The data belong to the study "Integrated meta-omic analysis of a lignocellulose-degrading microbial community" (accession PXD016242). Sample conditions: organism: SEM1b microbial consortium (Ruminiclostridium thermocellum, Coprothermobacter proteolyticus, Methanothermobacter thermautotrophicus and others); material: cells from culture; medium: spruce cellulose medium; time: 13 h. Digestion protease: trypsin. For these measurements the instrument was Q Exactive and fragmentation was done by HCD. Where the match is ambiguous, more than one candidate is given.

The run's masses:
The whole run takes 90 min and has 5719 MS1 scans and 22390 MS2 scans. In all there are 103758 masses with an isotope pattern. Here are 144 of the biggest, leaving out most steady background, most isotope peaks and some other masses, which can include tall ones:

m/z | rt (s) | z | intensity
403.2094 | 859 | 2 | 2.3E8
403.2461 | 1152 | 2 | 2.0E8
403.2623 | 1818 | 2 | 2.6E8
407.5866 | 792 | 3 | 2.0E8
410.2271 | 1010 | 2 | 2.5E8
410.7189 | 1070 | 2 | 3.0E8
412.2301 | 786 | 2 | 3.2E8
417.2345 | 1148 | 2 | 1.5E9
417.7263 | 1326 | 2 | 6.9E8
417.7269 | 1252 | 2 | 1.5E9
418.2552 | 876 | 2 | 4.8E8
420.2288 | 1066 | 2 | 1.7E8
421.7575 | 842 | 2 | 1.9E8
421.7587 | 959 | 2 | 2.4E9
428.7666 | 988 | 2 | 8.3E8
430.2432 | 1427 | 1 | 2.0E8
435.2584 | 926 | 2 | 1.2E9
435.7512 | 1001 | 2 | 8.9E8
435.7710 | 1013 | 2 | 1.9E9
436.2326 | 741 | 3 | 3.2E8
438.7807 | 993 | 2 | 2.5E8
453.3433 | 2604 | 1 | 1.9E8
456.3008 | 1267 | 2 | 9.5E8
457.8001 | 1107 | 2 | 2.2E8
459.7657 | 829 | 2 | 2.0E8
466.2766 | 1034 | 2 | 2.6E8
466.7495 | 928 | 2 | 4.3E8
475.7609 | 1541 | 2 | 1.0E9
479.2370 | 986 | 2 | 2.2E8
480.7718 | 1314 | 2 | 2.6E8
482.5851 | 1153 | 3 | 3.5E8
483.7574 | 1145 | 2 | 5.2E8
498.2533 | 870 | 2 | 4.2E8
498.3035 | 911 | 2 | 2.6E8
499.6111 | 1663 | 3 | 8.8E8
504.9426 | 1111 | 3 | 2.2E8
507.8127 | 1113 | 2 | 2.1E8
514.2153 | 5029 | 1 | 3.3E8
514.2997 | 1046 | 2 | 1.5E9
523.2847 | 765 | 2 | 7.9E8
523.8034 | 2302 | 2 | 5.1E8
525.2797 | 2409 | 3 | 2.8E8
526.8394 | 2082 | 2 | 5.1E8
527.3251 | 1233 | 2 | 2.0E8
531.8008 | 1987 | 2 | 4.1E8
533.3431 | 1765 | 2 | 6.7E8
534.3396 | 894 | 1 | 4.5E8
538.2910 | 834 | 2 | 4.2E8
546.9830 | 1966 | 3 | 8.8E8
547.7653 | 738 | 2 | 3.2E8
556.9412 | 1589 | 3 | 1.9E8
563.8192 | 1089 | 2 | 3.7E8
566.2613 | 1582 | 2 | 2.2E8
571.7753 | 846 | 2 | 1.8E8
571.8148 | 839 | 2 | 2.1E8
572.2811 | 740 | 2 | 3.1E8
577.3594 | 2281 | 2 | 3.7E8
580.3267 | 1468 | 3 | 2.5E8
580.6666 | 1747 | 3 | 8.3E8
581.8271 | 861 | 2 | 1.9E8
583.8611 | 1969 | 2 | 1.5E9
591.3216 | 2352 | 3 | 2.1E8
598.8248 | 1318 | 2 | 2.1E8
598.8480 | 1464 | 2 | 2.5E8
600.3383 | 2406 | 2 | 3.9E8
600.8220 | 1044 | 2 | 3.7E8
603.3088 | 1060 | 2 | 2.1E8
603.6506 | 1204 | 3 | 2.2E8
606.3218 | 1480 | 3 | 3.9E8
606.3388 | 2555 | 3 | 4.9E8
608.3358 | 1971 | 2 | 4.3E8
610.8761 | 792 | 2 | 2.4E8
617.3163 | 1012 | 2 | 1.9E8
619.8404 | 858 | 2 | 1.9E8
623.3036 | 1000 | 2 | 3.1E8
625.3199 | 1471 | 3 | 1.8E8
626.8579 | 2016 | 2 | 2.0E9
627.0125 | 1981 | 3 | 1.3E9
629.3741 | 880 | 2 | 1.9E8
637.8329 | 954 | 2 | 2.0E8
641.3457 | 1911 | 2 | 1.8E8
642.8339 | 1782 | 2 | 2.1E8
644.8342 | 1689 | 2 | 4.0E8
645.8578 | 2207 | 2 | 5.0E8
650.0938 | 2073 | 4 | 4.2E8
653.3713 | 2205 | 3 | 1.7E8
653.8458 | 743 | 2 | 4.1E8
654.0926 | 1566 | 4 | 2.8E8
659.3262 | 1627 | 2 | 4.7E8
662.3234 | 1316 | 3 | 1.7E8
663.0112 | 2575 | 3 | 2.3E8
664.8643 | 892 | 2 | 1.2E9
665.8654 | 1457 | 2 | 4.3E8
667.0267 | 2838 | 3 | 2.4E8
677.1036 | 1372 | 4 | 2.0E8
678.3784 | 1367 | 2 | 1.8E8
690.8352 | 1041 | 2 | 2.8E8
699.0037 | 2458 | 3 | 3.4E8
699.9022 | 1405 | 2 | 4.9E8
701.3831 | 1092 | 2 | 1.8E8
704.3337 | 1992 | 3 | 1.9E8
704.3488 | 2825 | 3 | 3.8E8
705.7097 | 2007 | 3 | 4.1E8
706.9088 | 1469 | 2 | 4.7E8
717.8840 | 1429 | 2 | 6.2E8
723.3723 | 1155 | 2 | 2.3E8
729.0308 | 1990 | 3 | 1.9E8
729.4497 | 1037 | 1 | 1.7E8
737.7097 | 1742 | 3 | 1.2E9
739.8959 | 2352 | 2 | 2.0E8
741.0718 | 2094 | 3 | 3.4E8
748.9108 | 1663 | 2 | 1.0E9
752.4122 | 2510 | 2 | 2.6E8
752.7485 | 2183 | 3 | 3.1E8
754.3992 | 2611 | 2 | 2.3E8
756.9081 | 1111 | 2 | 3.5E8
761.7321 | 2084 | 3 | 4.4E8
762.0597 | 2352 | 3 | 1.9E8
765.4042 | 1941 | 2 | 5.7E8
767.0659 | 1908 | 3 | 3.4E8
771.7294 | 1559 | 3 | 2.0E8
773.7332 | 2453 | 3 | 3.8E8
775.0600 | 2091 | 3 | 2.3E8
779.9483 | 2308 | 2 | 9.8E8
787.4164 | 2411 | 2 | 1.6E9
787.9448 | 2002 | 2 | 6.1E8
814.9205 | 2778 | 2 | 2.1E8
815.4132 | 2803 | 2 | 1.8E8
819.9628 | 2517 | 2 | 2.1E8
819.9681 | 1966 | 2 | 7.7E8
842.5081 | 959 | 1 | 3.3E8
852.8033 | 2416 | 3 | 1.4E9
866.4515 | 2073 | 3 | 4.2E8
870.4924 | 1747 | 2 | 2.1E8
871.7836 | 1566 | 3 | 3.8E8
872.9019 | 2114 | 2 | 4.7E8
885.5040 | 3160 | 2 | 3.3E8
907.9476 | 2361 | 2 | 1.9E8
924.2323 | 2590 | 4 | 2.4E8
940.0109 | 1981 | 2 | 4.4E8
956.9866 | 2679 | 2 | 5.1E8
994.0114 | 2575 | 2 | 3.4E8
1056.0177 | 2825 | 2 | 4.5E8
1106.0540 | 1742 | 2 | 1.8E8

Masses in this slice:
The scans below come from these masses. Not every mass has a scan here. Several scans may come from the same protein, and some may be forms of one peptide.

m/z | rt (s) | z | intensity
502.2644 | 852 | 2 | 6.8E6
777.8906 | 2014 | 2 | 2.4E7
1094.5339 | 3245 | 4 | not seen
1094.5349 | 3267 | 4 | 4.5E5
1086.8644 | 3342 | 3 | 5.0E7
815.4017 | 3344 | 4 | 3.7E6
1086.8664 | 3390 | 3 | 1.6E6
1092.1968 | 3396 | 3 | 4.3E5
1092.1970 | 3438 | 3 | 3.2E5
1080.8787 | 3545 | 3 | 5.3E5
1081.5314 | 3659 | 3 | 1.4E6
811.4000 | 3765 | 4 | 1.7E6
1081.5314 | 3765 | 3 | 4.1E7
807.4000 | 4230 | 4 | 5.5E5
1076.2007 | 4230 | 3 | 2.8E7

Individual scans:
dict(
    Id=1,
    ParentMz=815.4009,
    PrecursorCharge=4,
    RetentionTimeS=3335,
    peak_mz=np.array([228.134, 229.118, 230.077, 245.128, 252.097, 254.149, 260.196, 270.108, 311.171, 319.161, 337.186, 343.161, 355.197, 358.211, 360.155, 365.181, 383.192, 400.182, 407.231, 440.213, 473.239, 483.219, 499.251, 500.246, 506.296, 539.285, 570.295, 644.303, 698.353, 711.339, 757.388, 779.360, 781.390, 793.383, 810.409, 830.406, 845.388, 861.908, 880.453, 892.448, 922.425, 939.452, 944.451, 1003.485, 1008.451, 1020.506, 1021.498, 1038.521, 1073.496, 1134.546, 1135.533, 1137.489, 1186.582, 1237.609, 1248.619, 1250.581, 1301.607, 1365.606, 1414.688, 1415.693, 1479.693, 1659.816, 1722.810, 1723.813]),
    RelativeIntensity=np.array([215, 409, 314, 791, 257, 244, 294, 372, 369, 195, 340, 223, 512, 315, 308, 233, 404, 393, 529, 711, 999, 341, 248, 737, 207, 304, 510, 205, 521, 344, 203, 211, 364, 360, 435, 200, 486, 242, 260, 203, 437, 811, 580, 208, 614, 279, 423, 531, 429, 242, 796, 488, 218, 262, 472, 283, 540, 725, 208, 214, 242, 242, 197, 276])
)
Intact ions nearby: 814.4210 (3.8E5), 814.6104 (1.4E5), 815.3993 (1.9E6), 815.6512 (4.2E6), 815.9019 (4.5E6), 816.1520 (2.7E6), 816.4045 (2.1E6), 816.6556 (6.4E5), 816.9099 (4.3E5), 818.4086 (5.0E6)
First choice: ASLNNPNVEVVGINDPFIDLEYM(ox)QYM(ox)LK
How sure: firm
Fragment matches: internal-DPFI (473.239), b9 (939.452), internal-PF (245.128), b5 (500.246), y10 (1365.606), internal-PNVE (440.213), y7 (1008.451), y7-CH4SO (944.451), y10-CH4SO (1301.607), b10 (1038.521), y3 (407.231), y5 (698.353), y4 (570.295), y8 (1137.489), y6 (845.388), b9-NH3 (922.425), b8 (810.409), y8-CH4SO (1073.496), b10-NH3 (1021.498), internal-VE (229.118), internal-GIND (400.182), internal-PNV (311.171), y6-CH4SO (781.390), b8-NH3 (793.383), b7 (711.339), b5-NH3 (483.219), internal-PFI (358.211), internal-ND (230.077), internal-DPF (360.155), internal-PNVEV (539.285), y2 (260.196), y9 (1250.581), b10-H2O (1020.506), y13 M+1 (1723.813), b3-H2O (254.149), y13^2 (861.908), internal-NVE (343.161), y9-CH4SO (1186.582), internal-LN (228.134), y11-CH4SO M+1 (1415.693), y11-CH4SO (1414.688), y4-CH4SO (506.296), y13 (1722.810)

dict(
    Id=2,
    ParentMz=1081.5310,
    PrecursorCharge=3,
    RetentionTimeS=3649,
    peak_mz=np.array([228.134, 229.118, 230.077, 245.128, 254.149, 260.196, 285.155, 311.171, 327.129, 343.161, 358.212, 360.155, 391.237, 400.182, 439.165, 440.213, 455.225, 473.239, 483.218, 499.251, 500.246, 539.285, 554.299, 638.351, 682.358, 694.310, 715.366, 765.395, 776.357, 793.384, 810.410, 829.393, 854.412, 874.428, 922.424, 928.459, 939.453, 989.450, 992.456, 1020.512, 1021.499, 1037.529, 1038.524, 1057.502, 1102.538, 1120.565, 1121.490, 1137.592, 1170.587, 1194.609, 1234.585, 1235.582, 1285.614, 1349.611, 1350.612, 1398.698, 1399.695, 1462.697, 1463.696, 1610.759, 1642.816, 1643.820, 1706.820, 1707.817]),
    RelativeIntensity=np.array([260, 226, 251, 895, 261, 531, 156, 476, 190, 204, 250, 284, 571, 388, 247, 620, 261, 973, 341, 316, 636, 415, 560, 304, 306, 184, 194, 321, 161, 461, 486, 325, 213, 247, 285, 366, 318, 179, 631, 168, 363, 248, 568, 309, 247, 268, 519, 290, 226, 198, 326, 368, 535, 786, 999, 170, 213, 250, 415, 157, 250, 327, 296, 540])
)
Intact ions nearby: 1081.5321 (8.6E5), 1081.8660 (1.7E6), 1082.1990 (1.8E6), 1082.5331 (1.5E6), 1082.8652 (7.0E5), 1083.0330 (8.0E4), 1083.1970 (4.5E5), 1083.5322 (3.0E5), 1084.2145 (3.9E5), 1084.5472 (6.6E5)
Compared with scan 1, the neutral mass is about 16.00 Da lighter. Recurring here: scan 1's b5, b8, b9, b10 and y2. Moved by the same mass: scan 1's y3 to 391.237, y4 to 554.299, y5 to 682.358, y6 to 829.393, y7 to 992.456.
First choice: ASLNNPNVEVVGINDPFIDLEYM(ox)QYMLK
How sure: firm
Fragment matches: y10 M+1 (1350.612), internal-DPFI (473.239), internal-PF (245.128), y10 (1349.611), b5 (500.246), y7 (992.456), internal-PNVE (440.213), y3 (391.237), b10 (1038.524), y4 (554.299), y13 M+1 (1707.817), y10-CH4SO (1285.614), y2 (260.196), y8 (1121.490), b8 (810.410), internal-PNV (311.171), b8-NH3 (793.384), internal-PNVEV (539.285), y11 M+1 (1463.696), internal-GIND (400.182), y9 M+1 (1235.582), y7-CH4SO (928.459), b10-NH3 (1021.499), b5-NH3 (483.218), y13-CH4SO M+1 (1643.820), y9 (1234.585), y6 (829.393), y6-CH4SO (765.395), b9 (939.453), y8-CH4SO (1057.502), y5 (682.358), internal-PNVEVV (638.351), y13 (1706.820), b11 (1137.592), b9-NH3 (922.424), internal-DPF (360.155), b11-NH3 (1120.565), b3-H2O (254.149), internal-LN (228.134), internal-ND (230.077), internal-PFI (358.212), y11 (1462.697), y13-CH4SO (1642.816), internal-YM(ox)Q (439.165), y9-CH4SO (1170.587), internal-VE (229.118), y11-CH4SO M+1 (1399.695), internal-NVE (343.161), b12 (1194.609), internal-PFIDLE (715.366), internal-NDP (327.129), b7-NH3 (694.310), y11-CH4SO (1398.698), b10-H2O (1020.512), internal-GIN (285.155)

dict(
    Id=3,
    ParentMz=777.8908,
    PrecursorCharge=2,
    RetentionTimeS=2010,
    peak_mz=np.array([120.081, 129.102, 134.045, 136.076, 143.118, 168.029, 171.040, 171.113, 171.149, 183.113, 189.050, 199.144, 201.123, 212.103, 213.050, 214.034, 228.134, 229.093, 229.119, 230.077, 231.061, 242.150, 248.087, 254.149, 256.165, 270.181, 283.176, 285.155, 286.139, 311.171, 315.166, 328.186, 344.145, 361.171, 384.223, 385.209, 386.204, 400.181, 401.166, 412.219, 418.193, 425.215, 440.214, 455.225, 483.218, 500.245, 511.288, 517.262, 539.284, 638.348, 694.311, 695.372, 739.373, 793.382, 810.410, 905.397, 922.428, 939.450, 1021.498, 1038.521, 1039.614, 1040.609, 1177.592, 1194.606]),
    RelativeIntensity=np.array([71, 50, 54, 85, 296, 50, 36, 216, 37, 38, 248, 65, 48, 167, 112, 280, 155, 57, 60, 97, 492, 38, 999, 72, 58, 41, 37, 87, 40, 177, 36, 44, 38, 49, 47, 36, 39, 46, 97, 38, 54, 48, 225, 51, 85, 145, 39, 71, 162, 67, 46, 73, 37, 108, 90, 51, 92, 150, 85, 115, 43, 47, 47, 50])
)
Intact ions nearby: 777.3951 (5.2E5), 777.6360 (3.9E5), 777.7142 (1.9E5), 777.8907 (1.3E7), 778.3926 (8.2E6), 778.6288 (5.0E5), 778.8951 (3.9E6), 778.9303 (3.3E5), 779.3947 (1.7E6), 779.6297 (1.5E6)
Compared with scan 2, this peptide measures about 1687.80 Da lighter. The peaks in common include scan 2's b5, b8, b9, b10 and b12.
First choice: ASLNNPNVEVVGIND
How sure: firm
Fragment matches: y2 (248.087), y2-NH3 (231.061), internal-GI-CO (143.118), internal-PNVE (440.214), internal-GI (171.113), internal-PNV (311.171), internal-NP (212.103), internal-PNVEV (539.284), internal-LN (228.134), b9 (939.450), b5 (500.245), b10 (1038.521), b8-NH3 (793.382), y4-NH3 (401.166), y2-H2O (230.077), b9-NH3 (922.428), b8 (810.410), internal-GIN (285.155), b5-NH3 (483.218), b10-NH3 (1021.498), b3-H2O (254.149), y5 (517.262), internal-PNVEVV (638.348), internal-VV (199.144), internal-VE (229.119), internal-VVG (256.165), internal-NN (229.093), y1 (134.045), y4 (418.193), b12 (1194.606), y3 (361.171), internal-NPNV (425.215), internal-SL (201.123), b12-NH3 (1177.592), internal-VGIN (384.223), b7-NH3 (694.311), y4-H2O (400.181), internal-VEV (328.186), internal-VGI (270.181), b4 (386.204), y3-NH3 (344.145), internal-SL-H2O (183.113), internal-VV-CO (171.149), internal-SLN (315.166), internal-EVVG (385.209)

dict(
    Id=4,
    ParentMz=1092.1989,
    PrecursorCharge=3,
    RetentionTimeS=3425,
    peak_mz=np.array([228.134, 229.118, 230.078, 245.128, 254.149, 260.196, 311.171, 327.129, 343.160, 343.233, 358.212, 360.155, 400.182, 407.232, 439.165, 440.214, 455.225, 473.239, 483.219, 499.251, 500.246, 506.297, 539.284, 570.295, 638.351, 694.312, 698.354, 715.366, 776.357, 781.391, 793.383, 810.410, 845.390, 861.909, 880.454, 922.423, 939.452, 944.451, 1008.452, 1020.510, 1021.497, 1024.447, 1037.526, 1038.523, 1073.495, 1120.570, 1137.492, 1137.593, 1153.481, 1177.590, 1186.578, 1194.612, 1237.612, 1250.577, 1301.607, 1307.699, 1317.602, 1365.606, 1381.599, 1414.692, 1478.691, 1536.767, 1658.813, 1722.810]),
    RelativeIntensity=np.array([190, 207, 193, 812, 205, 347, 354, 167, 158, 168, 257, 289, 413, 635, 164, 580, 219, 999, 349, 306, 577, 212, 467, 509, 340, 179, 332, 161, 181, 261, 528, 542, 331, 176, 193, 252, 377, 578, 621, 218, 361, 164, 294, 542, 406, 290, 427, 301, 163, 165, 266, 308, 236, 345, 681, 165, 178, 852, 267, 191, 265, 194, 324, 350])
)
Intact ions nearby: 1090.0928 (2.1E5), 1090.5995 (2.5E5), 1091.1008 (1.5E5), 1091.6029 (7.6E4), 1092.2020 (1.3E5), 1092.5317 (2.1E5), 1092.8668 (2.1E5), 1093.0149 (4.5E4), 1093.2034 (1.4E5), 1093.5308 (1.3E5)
Against scan 1, the neutral mass is about 16.00 Da heavier. Recurring here: that scan's b5, b8, b9, b10, y2, y3, y4 and y5. Shifted by that mass: that scan's y7 to 1024.447, y8 to 1153.481, y10 to 1381.599.
First choice: ASLNNPNVEVVGINDPFIDLEYM(diox)QYM(ox)LK
How sure: fair
Lower-ranked matches: ASLNNPNVEVVGINDP(ox)FIDLEYM(diox)QYMLK (speculative)
Localization is not certain.
Fragment matches, taking the likeliest candidate: internal-DPFI (473.239), y3 (407.232), internal-PNVE (440.214), b5 (500.246), b8 (810.410), b10 (1038.523), b8-NH3 (793.383), y4 (570.295), internal-PNVEV (539.284), internal-GIND (400.182), b9 (939.452), b10-NH3 (1021.497), internal-PNV (311.171), b5-NH3 (483.219), y2 (260.196), internal-PNVEVV (638.351), y5 (698.354), b12 (1194.612), b11 (1137.593), b11-NH3 (1120.570), internal-DPF (360.155), y10 (1381.599), internal-PFI (358.212), b9-NH3 (922.423), b10-H2O (1020.510), y4-CH4SO (506.297), b3-H2O (254.149), b15 (1536.767), b7-NH3 (694.312), y10-CH4SO (1317.602), y3-CH4SO (343.233), internal-NDP (327.129), b13 (1307.699), b12-NH3 (1177.590), internal-QYM(ox) (439.165), y7 (1024.447), y8 (1153.481), internal-PFIDLE (715.366), internal-NVE (343.160)

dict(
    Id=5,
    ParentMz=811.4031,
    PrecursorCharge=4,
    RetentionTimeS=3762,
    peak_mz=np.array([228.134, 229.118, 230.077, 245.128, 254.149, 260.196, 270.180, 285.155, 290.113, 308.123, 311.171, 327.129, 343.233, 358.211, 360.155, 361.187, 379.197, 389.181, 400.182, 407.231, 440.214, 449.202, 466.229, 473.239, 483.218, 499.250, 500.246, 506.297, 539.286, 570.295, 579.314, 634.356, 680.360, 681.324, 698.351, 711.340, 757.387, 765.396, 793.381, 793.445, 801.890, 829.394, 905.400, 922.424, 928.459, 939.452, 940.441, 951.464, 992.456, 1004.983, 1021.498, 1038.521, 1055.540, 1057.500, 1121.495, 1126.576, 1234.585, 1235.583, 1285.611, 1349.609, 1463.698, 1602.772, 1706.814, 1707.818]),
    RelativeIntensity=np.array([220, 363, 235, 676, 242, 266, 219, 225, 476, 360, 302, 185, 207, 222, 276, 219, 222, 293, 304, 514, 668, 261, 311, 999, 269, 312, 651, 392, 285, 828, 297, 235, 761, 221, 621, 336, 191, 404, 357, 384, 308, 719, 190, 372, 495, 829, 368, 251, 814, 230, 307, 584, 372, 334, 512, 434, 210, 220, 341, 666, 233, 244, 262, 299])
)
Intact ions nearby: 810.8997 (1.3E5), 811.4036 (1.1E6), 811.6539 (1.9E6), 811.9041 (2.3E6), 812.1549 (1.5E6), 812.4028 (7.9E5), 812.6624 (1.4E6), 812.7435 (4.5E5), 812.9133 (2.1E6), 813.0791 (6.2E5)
The same neutral mass as scan 2, in a different charge state, but 2 min later. A modification may sit on another residue here, which would move the fragments between the two sites. Shared peaks include scan 2's b10, y2, y6, y7, y8, y9, y10 and y13.
First choice: ASLNNPNVEVVGINDPFIDLEYMQYM(ox)LK
How sure: firm
Fragment matches: internal-DPFI (473.239), b9 (939.452), y4 (570.295), y7 (992.456), y6 (829.394), internal-PNVE (440.214), y10 (1349.609), b5 (500.246), y5 (698.351), b10 (1038.521), y3 (407.231), y8 (1121.495), y7-CH4SO (928.459), y6-CH4SO (765.396), y4-CH4SO (506.297), b9-NH3 (922.424), b8-NH3 (793.381), y10-CH4SO (1285.611), b7 (711.340), y8-CH4SO (1057.500), b10-NH3 (1021.498), internal-GIND (400.182), internal-PNV (311.171), y13 M+1 (1707.818), internal-DPF (360.155), b5-NH3 (483.218), y2 (260.196), y13 (1706.814), b3-H2O (254.149), y5-CH4SO (634.356), internal-GIN (285.155), internal-PFI (358.211), y5-NH3 (681.324), y9 M+1 (1235.583), internal-VGI (270.180), y9 (1234.585), y3-CH4SO (343.233), internal-NDP (327.129)

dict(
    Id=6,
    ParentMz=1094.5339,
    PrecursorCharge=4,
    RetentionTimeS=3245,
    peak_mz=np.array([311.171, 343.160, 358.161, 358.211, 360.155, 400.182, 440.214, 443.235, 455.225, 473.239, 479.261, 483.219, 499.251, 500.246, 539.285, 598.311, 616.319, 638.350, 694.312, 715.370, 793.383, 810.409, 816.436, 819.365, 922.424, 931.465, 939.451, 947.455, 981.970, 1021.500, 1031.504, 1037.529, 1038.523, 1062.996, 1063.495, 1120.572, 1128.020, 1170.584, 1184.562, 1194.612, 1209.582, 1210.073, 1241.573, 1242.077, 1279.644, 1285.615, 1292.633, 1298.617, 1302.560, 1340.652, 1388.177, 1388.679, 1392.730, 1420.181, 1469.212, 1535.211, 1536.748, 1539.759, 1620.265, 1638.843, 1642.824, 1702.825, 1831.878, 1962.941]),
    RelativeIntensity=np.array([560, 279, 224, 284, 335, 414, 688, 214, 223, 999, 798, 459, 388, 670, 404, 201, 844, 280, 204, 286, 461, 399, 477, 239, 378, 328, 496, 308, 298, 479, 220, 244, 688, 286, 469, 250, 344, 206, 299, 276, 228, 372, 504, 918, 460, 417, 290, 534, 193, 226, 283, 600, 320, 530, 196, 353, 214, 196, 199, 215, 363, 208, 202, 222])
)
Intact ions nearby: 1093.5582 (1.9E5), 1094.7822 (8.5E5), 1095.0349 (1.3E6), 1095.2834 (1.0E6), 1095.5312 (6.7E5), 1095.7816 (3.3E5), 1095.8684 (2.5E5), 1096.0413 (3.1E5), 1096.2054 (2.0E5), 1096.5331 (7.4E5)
First choice: ASLNNPNVEVVGINDPFIDLEYMQYM(ox)LK(cam)YDTVHGQFK
How sure: tentative
Fragment matches: internal-DPFI (473.239), y19^2 M+1 (1242.077), y5 (616.319), y4 (479.261), b10 (1038.523), internal-PNVE (440.214), b5 (500.246), y22-CH4SO^2 M+1 (1388.679), internal-PNV (311.171), y22^2 (1420.181), y19^2 (1241.573), b9 (939.451), b10-NH3 (1021.500), y7 (816.436), y16^2 M+1 (1063.495), b8-NH3 (793.383), y10 (1279.644), b5-NH3 (483.219), internal-GIND (400.182), internal-PNVEV (539.285), b8 (810.409), b9-NH3 (922.424), internal-DPF (360.155), y8 (931.465), y11 (1392.730), y32^3 (1292.633), y16^2 (1062.996), internal-PFIDLE (715.370), internal-PFI (358.211), y22-CH4SO^2 (1388.177), internal-PNVEVV (638.350), internal-NVE (343.160), b12 (1194.612), b11-NH3 (1120.572), y19-CH4SO^2 (1209.582), internal-DLE (358.161), b15 (1536.748), y13 (1702.825), b7-NH3 (694.312), y12 (1539.759)

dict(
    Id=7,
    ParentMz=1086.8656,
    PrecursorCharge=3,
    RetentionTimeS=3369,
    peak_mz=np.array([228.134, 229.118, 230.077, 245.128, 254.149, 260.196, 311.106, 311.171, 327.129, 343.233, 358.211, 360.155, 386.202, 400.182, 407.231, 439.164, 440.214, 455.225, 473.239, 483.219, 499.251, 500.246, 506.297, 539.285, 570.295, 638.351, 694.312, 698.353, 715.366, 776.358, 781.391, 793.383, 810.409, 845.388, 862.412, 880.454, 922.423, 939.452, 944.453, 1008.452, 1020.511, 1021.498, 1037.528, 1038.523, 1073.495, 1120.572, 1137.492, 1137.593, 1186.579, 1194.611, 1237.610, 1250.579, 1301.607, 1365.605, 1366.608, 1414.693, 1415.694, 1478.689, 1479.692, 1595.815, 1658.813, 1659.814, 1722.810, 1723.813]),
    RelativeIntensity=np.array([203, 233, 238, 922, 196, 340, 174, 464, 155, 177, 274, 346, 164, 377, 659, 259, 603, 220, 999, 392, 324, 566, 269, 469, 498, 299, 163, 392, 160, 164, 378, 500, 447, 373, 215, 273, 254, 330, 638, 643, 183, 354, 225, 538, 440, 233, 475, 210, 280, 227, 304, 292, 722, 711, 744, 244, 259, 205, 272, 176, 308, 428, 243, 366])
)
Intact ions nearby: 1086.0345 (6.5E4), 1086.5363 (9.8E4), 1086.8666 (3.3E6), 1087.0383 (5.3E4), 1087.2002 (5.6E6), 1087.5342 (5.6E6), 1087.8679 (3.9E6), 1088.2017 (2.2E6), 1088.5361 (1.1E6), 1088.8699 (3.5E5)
Same neutral mass as scan 1, in a different charge state. Shared peaks include scan 1's y4, y5, y6, y7, y8, y9, y10 and y13.
First choice: ASLNNPNVEVVGINDPFIDLEYM(ox)QYM(ox)LK
How sure: firm
Fragment matches: internal-DPFI (473.239), internal-PF (245.128), y10 M+1 (1366.608), y10-CH4SO (1301.607), y10 (1365.605), y3 (407.231), y7 (1008.452), y7-CH4SO (944.453), internal-PNVE (440.214), b5 (500.246), b10 (1038.523), b8-NH3 (793.383), y4 (570.295), y8 (1137.492), internal-PNVEV (539.285), internal-PNV (311.171), b8 (810.409), y8-CH4SO (1073.495), y13-CH4SO M+1 (1659.814), y5 (698.353), b5-NH3 (483.219), y6-CH4SO (781.391), internal-GIND (400.182), y6 (845.388), y13 M+1 (1723.813), b10-NH3 (1021.498), internal-DPF (360.155), y2 (260.196), b9 (939.452), y13-CH4SO (1658.813), internal-PNVEVV (638.351), y9 (1250.579), y9-CH4SO (1186.579), internal-PFI (358.211), y11 M+1 (1479.692), y4-CH4SO (506.297), internal-YM(ox)Q (439.164), y11-CH4SO M+1 (1415.694), b9-NH3 (922.423), y11-CH4SO (1414.693), y13 (1722.810), internal-ND (230.077), internal-VE (229.118), b12 (1194.611), b11 (1137.593), y11 (1478.689), internal-LN (228.134), b3-H2O (254.149), b10-H2O (1020.511), y3-CH4SO (343.233), internal-YM(ox) (311.106), b4 (386.202), b7-NH3 (694.312), internal-PFIDLE (715.366), internal-NDP (327.129)

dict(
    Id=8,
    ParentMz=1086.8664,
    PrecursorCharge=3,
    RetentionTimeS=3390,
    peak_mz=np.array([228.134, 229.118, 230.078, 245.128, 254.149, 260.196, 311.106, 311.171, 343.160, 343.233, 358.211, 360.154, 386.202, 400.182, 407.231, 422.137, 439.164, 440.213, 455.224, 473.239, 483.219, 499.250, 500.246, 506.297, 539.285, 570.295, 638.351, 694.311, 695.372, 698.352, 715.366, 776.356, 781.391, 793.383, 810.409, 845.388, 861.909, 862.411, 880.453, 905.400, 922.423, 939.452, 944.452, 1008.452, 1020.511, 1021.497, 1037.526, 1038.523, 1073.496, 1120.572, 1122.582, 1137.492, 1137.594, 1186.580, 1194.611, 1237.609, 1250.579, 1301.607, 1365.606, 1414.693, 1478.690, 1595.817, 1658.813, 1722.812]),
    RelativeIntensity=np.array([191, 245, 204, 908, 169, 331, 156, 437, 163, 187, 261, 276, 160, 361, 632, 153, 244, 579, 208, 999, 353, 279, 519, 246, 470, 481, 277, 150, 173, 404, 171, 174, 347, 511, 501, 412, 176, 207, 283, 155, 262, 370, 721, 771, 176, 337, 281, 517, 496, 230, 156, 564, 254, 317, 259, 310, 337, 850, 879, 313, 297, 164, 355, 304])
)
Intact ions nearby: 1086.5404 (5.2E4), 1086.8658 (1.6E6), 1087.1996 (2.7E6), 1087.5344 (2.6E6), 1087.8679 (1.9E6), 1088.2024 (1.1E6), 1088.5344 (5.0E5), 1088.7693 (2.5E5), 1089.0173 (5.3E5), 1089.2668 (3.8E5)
The same precursor as scan 7 and at about the same time. Recurring here: scan 7's y5, y6, y7, y8, y9, y10, y11 and y13.
First choice: ASLNNPNVEVVGINDPFIDLEYM(ox)QYM(ox)LK
How sure: firm
Fragment matches: internal-DPFI (473.239), internal-PF (245.128), y10 (1365.606), y10-CH4SO (1301.607), y7 (1008.452), y7-CH4SO (944.452), y3 (407.231), internal-PNVE (440.213), y8 (1137.492), b5 (500.246), b10 (1038.523), b8-NH3 (793.383), b8 (810.409), y8-CH4SO (1073.496), y4 (570.295), internal-PNVEV (539.285), internal-PNV (311.171), y6 (845.388), y5 (698.352), b9 (939.452), internal-GIND (400.182), y13-CH4SO (1658.813), b5-NH3 (483.219), y6-CH4SO (781.391), b10-NH3 (1021.497), y9 (1250.579), y2 (260.196), y9-CH4SO (1186.580), y11-CH4SO (1414.693), y13 (1722.812), y11 (1478.690), internal-PNVEVV (638.351), internal-DPF (360.154), b9-NH3 (922.423), internal-PFI (358.211), b12 (1194.611), b11 (1137.594), y4-CH4SO (506.297), internal-VE (229.118), internal-YM(ox)Q (439.164), b11-NH3 (1120.572), y13^2 M+1 (862.411), internal-ND (230.078), internal-LN (228.134), y3-CH4SO (343.233), y13^2 (861.909), b10-H2O (1020.511), internal-PFIDLE (715.366), b3-H2O (254.149), internal-NVE (343.160), b4 (386.202), internal-YM(ox) (311.106), b7-NH3 (694.311)

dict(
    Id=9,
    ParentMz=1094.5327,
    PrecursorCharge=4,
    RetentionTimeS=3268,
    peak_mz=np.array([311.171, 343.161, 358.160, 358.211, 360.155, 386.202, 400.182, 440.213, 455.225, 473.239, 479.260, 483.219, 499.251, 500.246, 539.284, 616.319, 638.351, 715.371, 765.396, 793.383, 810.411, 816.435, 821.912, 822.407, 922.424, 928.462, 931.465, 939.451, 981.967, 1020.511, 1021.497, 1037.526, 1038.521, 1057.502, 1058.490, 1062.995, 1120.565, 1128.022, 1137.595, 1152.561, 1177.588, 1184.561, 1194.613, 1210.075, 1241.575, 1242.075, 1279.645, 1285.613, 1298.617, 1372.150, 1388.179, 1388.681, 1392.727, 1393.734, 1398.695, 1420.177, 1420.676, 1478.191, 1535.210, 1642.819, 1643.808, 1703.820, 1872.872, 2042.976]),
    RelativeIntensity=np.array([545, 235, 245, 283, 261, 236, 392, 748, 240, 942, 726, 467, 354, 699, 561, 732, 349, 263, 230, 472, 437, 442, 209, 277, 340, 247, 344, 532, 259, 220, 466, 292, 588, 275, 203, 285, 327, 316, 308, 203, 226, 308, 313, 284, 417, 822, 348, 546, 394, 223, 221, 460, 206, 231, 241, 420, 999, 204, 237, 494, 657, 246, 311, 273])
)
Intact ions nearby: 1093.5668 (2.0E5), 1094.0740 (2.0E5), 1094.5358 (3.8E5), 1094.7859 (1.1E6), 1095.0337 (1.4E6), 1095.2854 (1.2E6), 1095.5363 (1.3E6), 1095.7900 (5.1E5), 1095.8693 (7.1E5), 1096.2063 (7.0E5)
First choice: ASLNNPNVEVVGINDPFIDLEYM(ox)QYMLK(cam)YDTVHGQFK
How sure: speculative
Lower-ranked matches: ASLNNPNVEVVGINDPFIDLEYMQYM(ox)LK(cam)YDTVHGQFK (speculative)
Localization is not certain.
Fragment matches, taking the likeliest candidate: y22^2 M+1 (1420.676), internal-DPFI (473.239), y19^2 M+1 (1242.075), internal-PNVE (440.213), y5 (616.319), y4 (479.260), b5 (500.246), b10 (1038.521), internal-PNVEV (539.284), internal-PNV (311.171), b9 (939.451), b8-NH3 (793.383), b5-NH3 (483.219), b10-NH3 (1021.497), y22-CH4SO^2 M+1 (1388.681), y7 (816.435), b8 (810.411), y22^2 (1420.177), y19^2 (1241.575), internal-GIND (400.182), internal-PNVEVV (638.351), y10 (1279.645), y8 (931.465), b9-NH3 (922.424), b11-NH3 (1120.565), b12 (1194.613), b11 (1137.595), y16^2 (1062.995), a4 (358.211), internal-PFIDLE (715.371), internal-DPF (360.155), internal-DLE (358.160), b4 (386.202), internal-NVE (343.161), y11 M+1 (1393.734), b12-NH3 (1177.588), y22-CH4SO^2 (1388.179), b10-H2O (1020.511), y11 (1392.727)

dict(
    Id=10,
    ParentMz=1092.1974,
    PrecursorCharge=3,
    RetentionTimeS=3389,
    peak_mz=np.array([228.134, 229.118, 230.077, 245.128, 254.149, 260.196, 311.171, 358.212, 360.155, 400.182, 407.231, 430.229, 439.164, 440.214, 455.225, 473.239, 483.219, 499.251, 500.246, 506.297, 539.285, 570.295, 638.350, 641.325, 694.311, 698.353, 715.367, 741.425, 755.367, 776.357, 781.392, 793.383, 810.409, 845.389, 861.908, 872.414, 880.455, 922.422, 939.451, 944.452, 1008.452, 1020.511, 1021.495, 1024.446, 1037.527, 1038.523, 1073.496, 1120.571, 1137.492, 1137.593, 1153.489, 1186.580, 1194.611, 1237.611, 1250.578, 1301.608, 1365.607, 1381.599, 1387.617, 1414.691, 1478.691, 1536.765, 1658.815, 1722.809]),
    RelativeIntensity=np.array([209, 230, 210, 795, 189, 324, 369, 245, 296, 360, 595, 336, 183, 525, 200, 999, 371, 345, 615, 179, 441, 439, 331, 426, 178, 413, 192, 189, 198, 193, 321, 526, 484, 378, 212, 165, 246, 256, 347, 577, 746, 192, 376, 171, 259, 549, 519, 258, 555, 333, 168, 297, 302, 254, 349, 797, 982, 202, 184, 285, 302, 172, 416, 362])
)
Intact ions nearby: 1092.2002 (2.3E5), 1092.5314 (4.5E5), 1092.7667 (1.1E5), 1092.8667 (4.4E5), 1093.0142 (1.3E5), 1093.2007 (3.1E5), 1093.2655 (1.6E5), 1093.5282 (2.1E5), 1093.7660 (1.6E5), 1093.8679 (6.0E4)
Relative to scan 8, the neutral mass is about 15.99 Da heavier. Recurring here: that scan's b9, b10, b11, b12, y2, y3, y4 and y5. Moved by the same mass: that scan's y7 to 1024.446, y8 to 1153.489, y10 to 1381.599.
First choice: ASLNNPNVEVVGINDPFIDLEYM(diox)QYM(ox)LK
How sure: good
Fragment matches: internal-DPFI (473.239), b5 (500.246), y3 (407.231), b10 (1038.523), b8-NH3 (793.383), internal-PNVE (440.214), b8 (810.409), internal-PNVEV (539.285), y4 (570.295), y5 (698.353), b10-NH3 (1021.495), b5-NH3 (483.219), internal-PNV (311.171), internal-GIND (400.182), b9 (939.451), b11 (1137.593), internal-PNVEVV (638.350), y2 (260.196), b12 (1194.611), internal-DPF (360.155), b11-NH3 (1120.571), b9-NH3 (922.422), internal-PFI (358.212), y10 (1381.599), b10-H2O (1020.511), internal-PFIDLE (715.367), b3-H2O (254.149), internal-QYM(ox) (439.164), y4-CH4SO (506.297), b7-NH3 (694.311), b15 (1536.765), y7 (1024.446), y8 (1153.489)

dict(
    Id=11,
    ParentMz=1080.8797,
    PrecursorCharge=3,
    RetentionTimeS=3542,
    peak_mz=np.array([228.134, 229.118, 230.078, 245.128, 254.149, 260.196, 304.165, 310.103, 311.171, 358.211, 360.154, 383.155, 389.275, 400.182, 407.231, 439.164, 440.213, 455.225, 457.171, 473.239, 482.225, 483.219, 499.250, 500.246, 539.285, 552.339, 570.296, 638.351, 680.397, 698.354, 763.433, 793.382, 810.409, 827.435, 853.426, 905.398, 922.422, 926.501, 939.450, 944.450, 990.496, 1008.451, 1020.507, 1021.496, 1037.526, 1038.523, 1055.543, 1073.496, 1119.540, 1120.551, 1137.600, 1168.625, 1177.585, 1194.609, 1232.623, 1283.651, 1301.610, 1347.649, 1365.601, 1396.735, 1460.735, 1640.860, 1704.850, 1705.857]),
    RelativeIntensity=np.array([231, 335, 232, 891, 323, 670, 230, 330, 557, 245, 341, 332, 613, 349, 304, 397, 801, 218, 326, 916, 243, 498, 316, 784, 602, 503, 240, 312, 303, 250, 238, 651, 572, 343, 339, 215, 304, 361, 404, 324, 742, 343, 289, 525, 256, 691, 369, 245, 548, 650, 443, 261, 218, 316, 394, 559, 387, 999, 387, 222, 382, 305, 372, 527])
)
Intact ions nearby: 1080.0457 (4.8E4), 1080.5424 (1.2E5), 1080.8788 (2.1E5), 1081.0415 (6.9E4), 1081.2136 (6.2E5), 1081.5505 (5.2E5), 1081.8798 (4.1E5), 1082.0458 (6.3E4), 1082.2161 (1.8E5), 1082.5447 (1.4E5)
First choice: no confident match

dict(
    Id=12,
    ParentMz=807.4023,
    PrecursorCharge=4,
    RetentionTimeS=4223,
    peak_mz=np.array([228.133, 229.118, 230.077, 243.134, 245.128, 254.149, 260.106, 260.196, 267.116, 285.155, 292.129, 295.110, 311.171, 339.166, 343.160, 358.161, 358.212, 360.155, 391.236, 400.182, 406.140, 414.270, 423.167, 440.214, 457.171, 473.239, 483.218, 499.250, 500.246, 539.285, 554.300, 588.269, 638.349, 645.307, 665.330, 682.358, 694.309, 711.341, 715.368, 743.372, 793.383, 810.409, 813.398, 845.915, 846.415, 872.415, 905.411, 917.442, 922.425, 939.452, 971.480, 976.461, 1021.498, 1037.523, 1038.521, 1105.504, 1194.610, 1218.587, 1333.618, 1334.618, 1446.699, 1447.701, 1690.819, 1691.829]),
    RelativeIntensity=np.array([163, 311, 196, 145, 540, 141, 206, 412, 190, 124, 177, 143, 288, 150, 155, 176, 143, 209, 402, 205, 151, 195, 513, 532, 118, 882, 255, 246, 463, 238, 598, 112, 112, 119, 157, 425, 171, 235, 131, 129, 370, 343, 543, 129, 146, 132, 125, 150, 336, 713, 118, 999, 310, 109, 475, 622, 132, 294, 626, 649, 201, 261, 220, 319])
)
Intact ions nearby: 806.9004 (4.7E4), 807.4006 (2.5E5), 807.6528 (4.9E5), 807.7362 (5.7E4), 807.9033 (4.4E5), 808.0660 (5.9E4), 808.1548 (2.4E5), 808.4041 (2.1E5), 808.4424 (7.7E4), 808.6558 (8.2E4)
Compared with scan 2, this peptide measures about 15.99 Da lighter. The peaks in common include scan 2's b8, b9, b10, b12, y2, y3, y4 and y5. Moved by the same mass: scan 2's y6 to 813.398, y7 to 976.461, y8 to 1105.504, y9 to 1218.587, y10 to 1333.618.
First choice: ASLNNPNVEVVGINDPFIDLEYMQYMLK
How sure: firm
Fragment matches: y7 (976.461), internal-DPFI (473.239), b9 (939.452), y10 M+1 (1334.618), y10 (1333.618), y8 (1105.504), y4 (554.300), y6 (813.398), internal-PF (245.128), internal-PNVE (440.214), internal-YMQ (423.167), b10 (1038.521), b5 (500.246), y5 (682.358), y2 (260.196), y3 (391.236), b8-NH3 (793.383), b8 (810.409), b9-NH3 (922.425), y13 M+1 (1691.829), internal-VE (229.118), b10-NH3 (1021.498), y9 (1218.587), internal-PNV (311.171), y11 M+1 (1447.701), b5-NH3 (483.218), internal-PNVEV (539.285), b7 (711.341), y13 (1690.819), internal-DPF (360.155), internal-MQ (260.106), internal-GIND (400.182), y11 (1446.699), internal-ND (230.077), internal-YM-CO (267.116), internal-QY (292.129), internal-DLE (358.161), b7-NH3 (694.309), internal-LN (228.133), y5-NH3 (665.330), internal-NVE (343.160), y13^2 M+1 (846.415), internal-LE (243.134), internal-YM (295.110), internal-PFI (358.212), b3-H2O (254.149), b12 (1194.610), internal-PFIDLE (715.368), y13^2 (845.915), internal-GIN (285.155), internal-PNVEVV (638.349)

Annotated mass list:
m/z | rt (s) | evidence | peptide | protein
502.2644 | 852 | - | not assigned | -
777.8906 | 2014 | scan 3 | ASLNNPNVEVVGIND | Glyceraldehyde-3-phosphate dehydrogenase (A3DBP9)
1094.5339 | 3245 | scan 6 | ASLNNPNVEVVGINDPFIDLEYMQYM(ox)LK(cam)YDTVHGQFK (only a guess) | Glyceraldehyde-3-phosphate dehydrogenase (A3DBP9), if the peptide is right
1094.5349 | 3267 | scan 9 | ASLNNPNVEVVGINDPFIDLEYM(ox)QYMLK(cam)YDTVHGQFK (only a guess) | Glyceraldehyde-3-phosphate dehydrogenase (A3DBP9), if the peptide is right
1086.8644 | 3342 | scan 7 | ASLNNPNVEVVGINDPFIDLEYM(ox)QYM(ox)LK | Glyceraldehyde-3-phosphate dehydrogenase (A3DBP9)
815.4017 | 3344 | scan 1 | ASLNNPNVEVVGINDPFIDLEYM(ox)QYM(ox)LK | Glyceraldehyde-3-phosphate dehydrogenase (A3DBP9)
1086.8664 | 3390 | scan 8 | ASLNNPNVEVVGINDPFIDLEYM(ox)QYM(ox)LK | Glyceraldehyde-3-phosphate dehydrogenase (A3DBP9)
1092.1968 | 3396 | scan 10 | ASLNNPNVEVVGINDPFIDLEYM(diox)QYM(ox)LK | Glyceraldehyde-3-phosphate dehydrogenase (A3DBP9)
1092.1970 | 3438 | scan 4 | ASLNNPNVEVVGINDPFIDLEYM(diox)QYM(ox)LK (site uncertain) | Glyceraldehyde-3-phosphate dehydrogenase (A3DBP9)
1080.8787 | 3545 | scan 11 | not assigned | -
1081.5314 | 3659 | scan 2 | ASLNNPNVEVVGINDPFIDLEYM(ox)QYMLK | Glyceraldehyde-3-phosphate dehydrogenase (A3DBP9)
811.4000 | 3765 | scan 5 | ASLNNPNVEVVGINDPFIDLEYMQYM(ox)LK | Glyceraldehyde-3-phosphate dehydrogenase (A3DBP9)
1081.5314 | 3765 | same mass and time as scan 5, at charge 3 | ASLNNPNVEVVGINDPFIDLEYMQYM(ox)LK | Glyceraldehyde-3-phosphate dehydrogenase (A3DBP9)
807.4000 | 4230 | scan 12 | ASLNNPNVEVVGINDPFIDLEYMQYMLK | Glyceraldehyde-3-phosphate dehydrogenase (A3DBP9)
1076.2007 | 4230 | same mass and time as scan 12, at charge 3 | ASLNNPNVEVVGINDPFIDLEYMQYMLK | Glyceraldehyde-3-phosphate dehydrogenase (A3DBP9)

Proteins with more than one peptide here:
- Scans 1, 2, 3, 4, 5, 7, 8, 10 and 12: 2 peptides of Glyceraldehyde-3-phosphate dehydrogenase (Cthe_0137, A3DBP9, Acetivibrio thermocellus). These scans cover residues 20-47 of its 336 residues. Scans 6 and 9 may belong here too.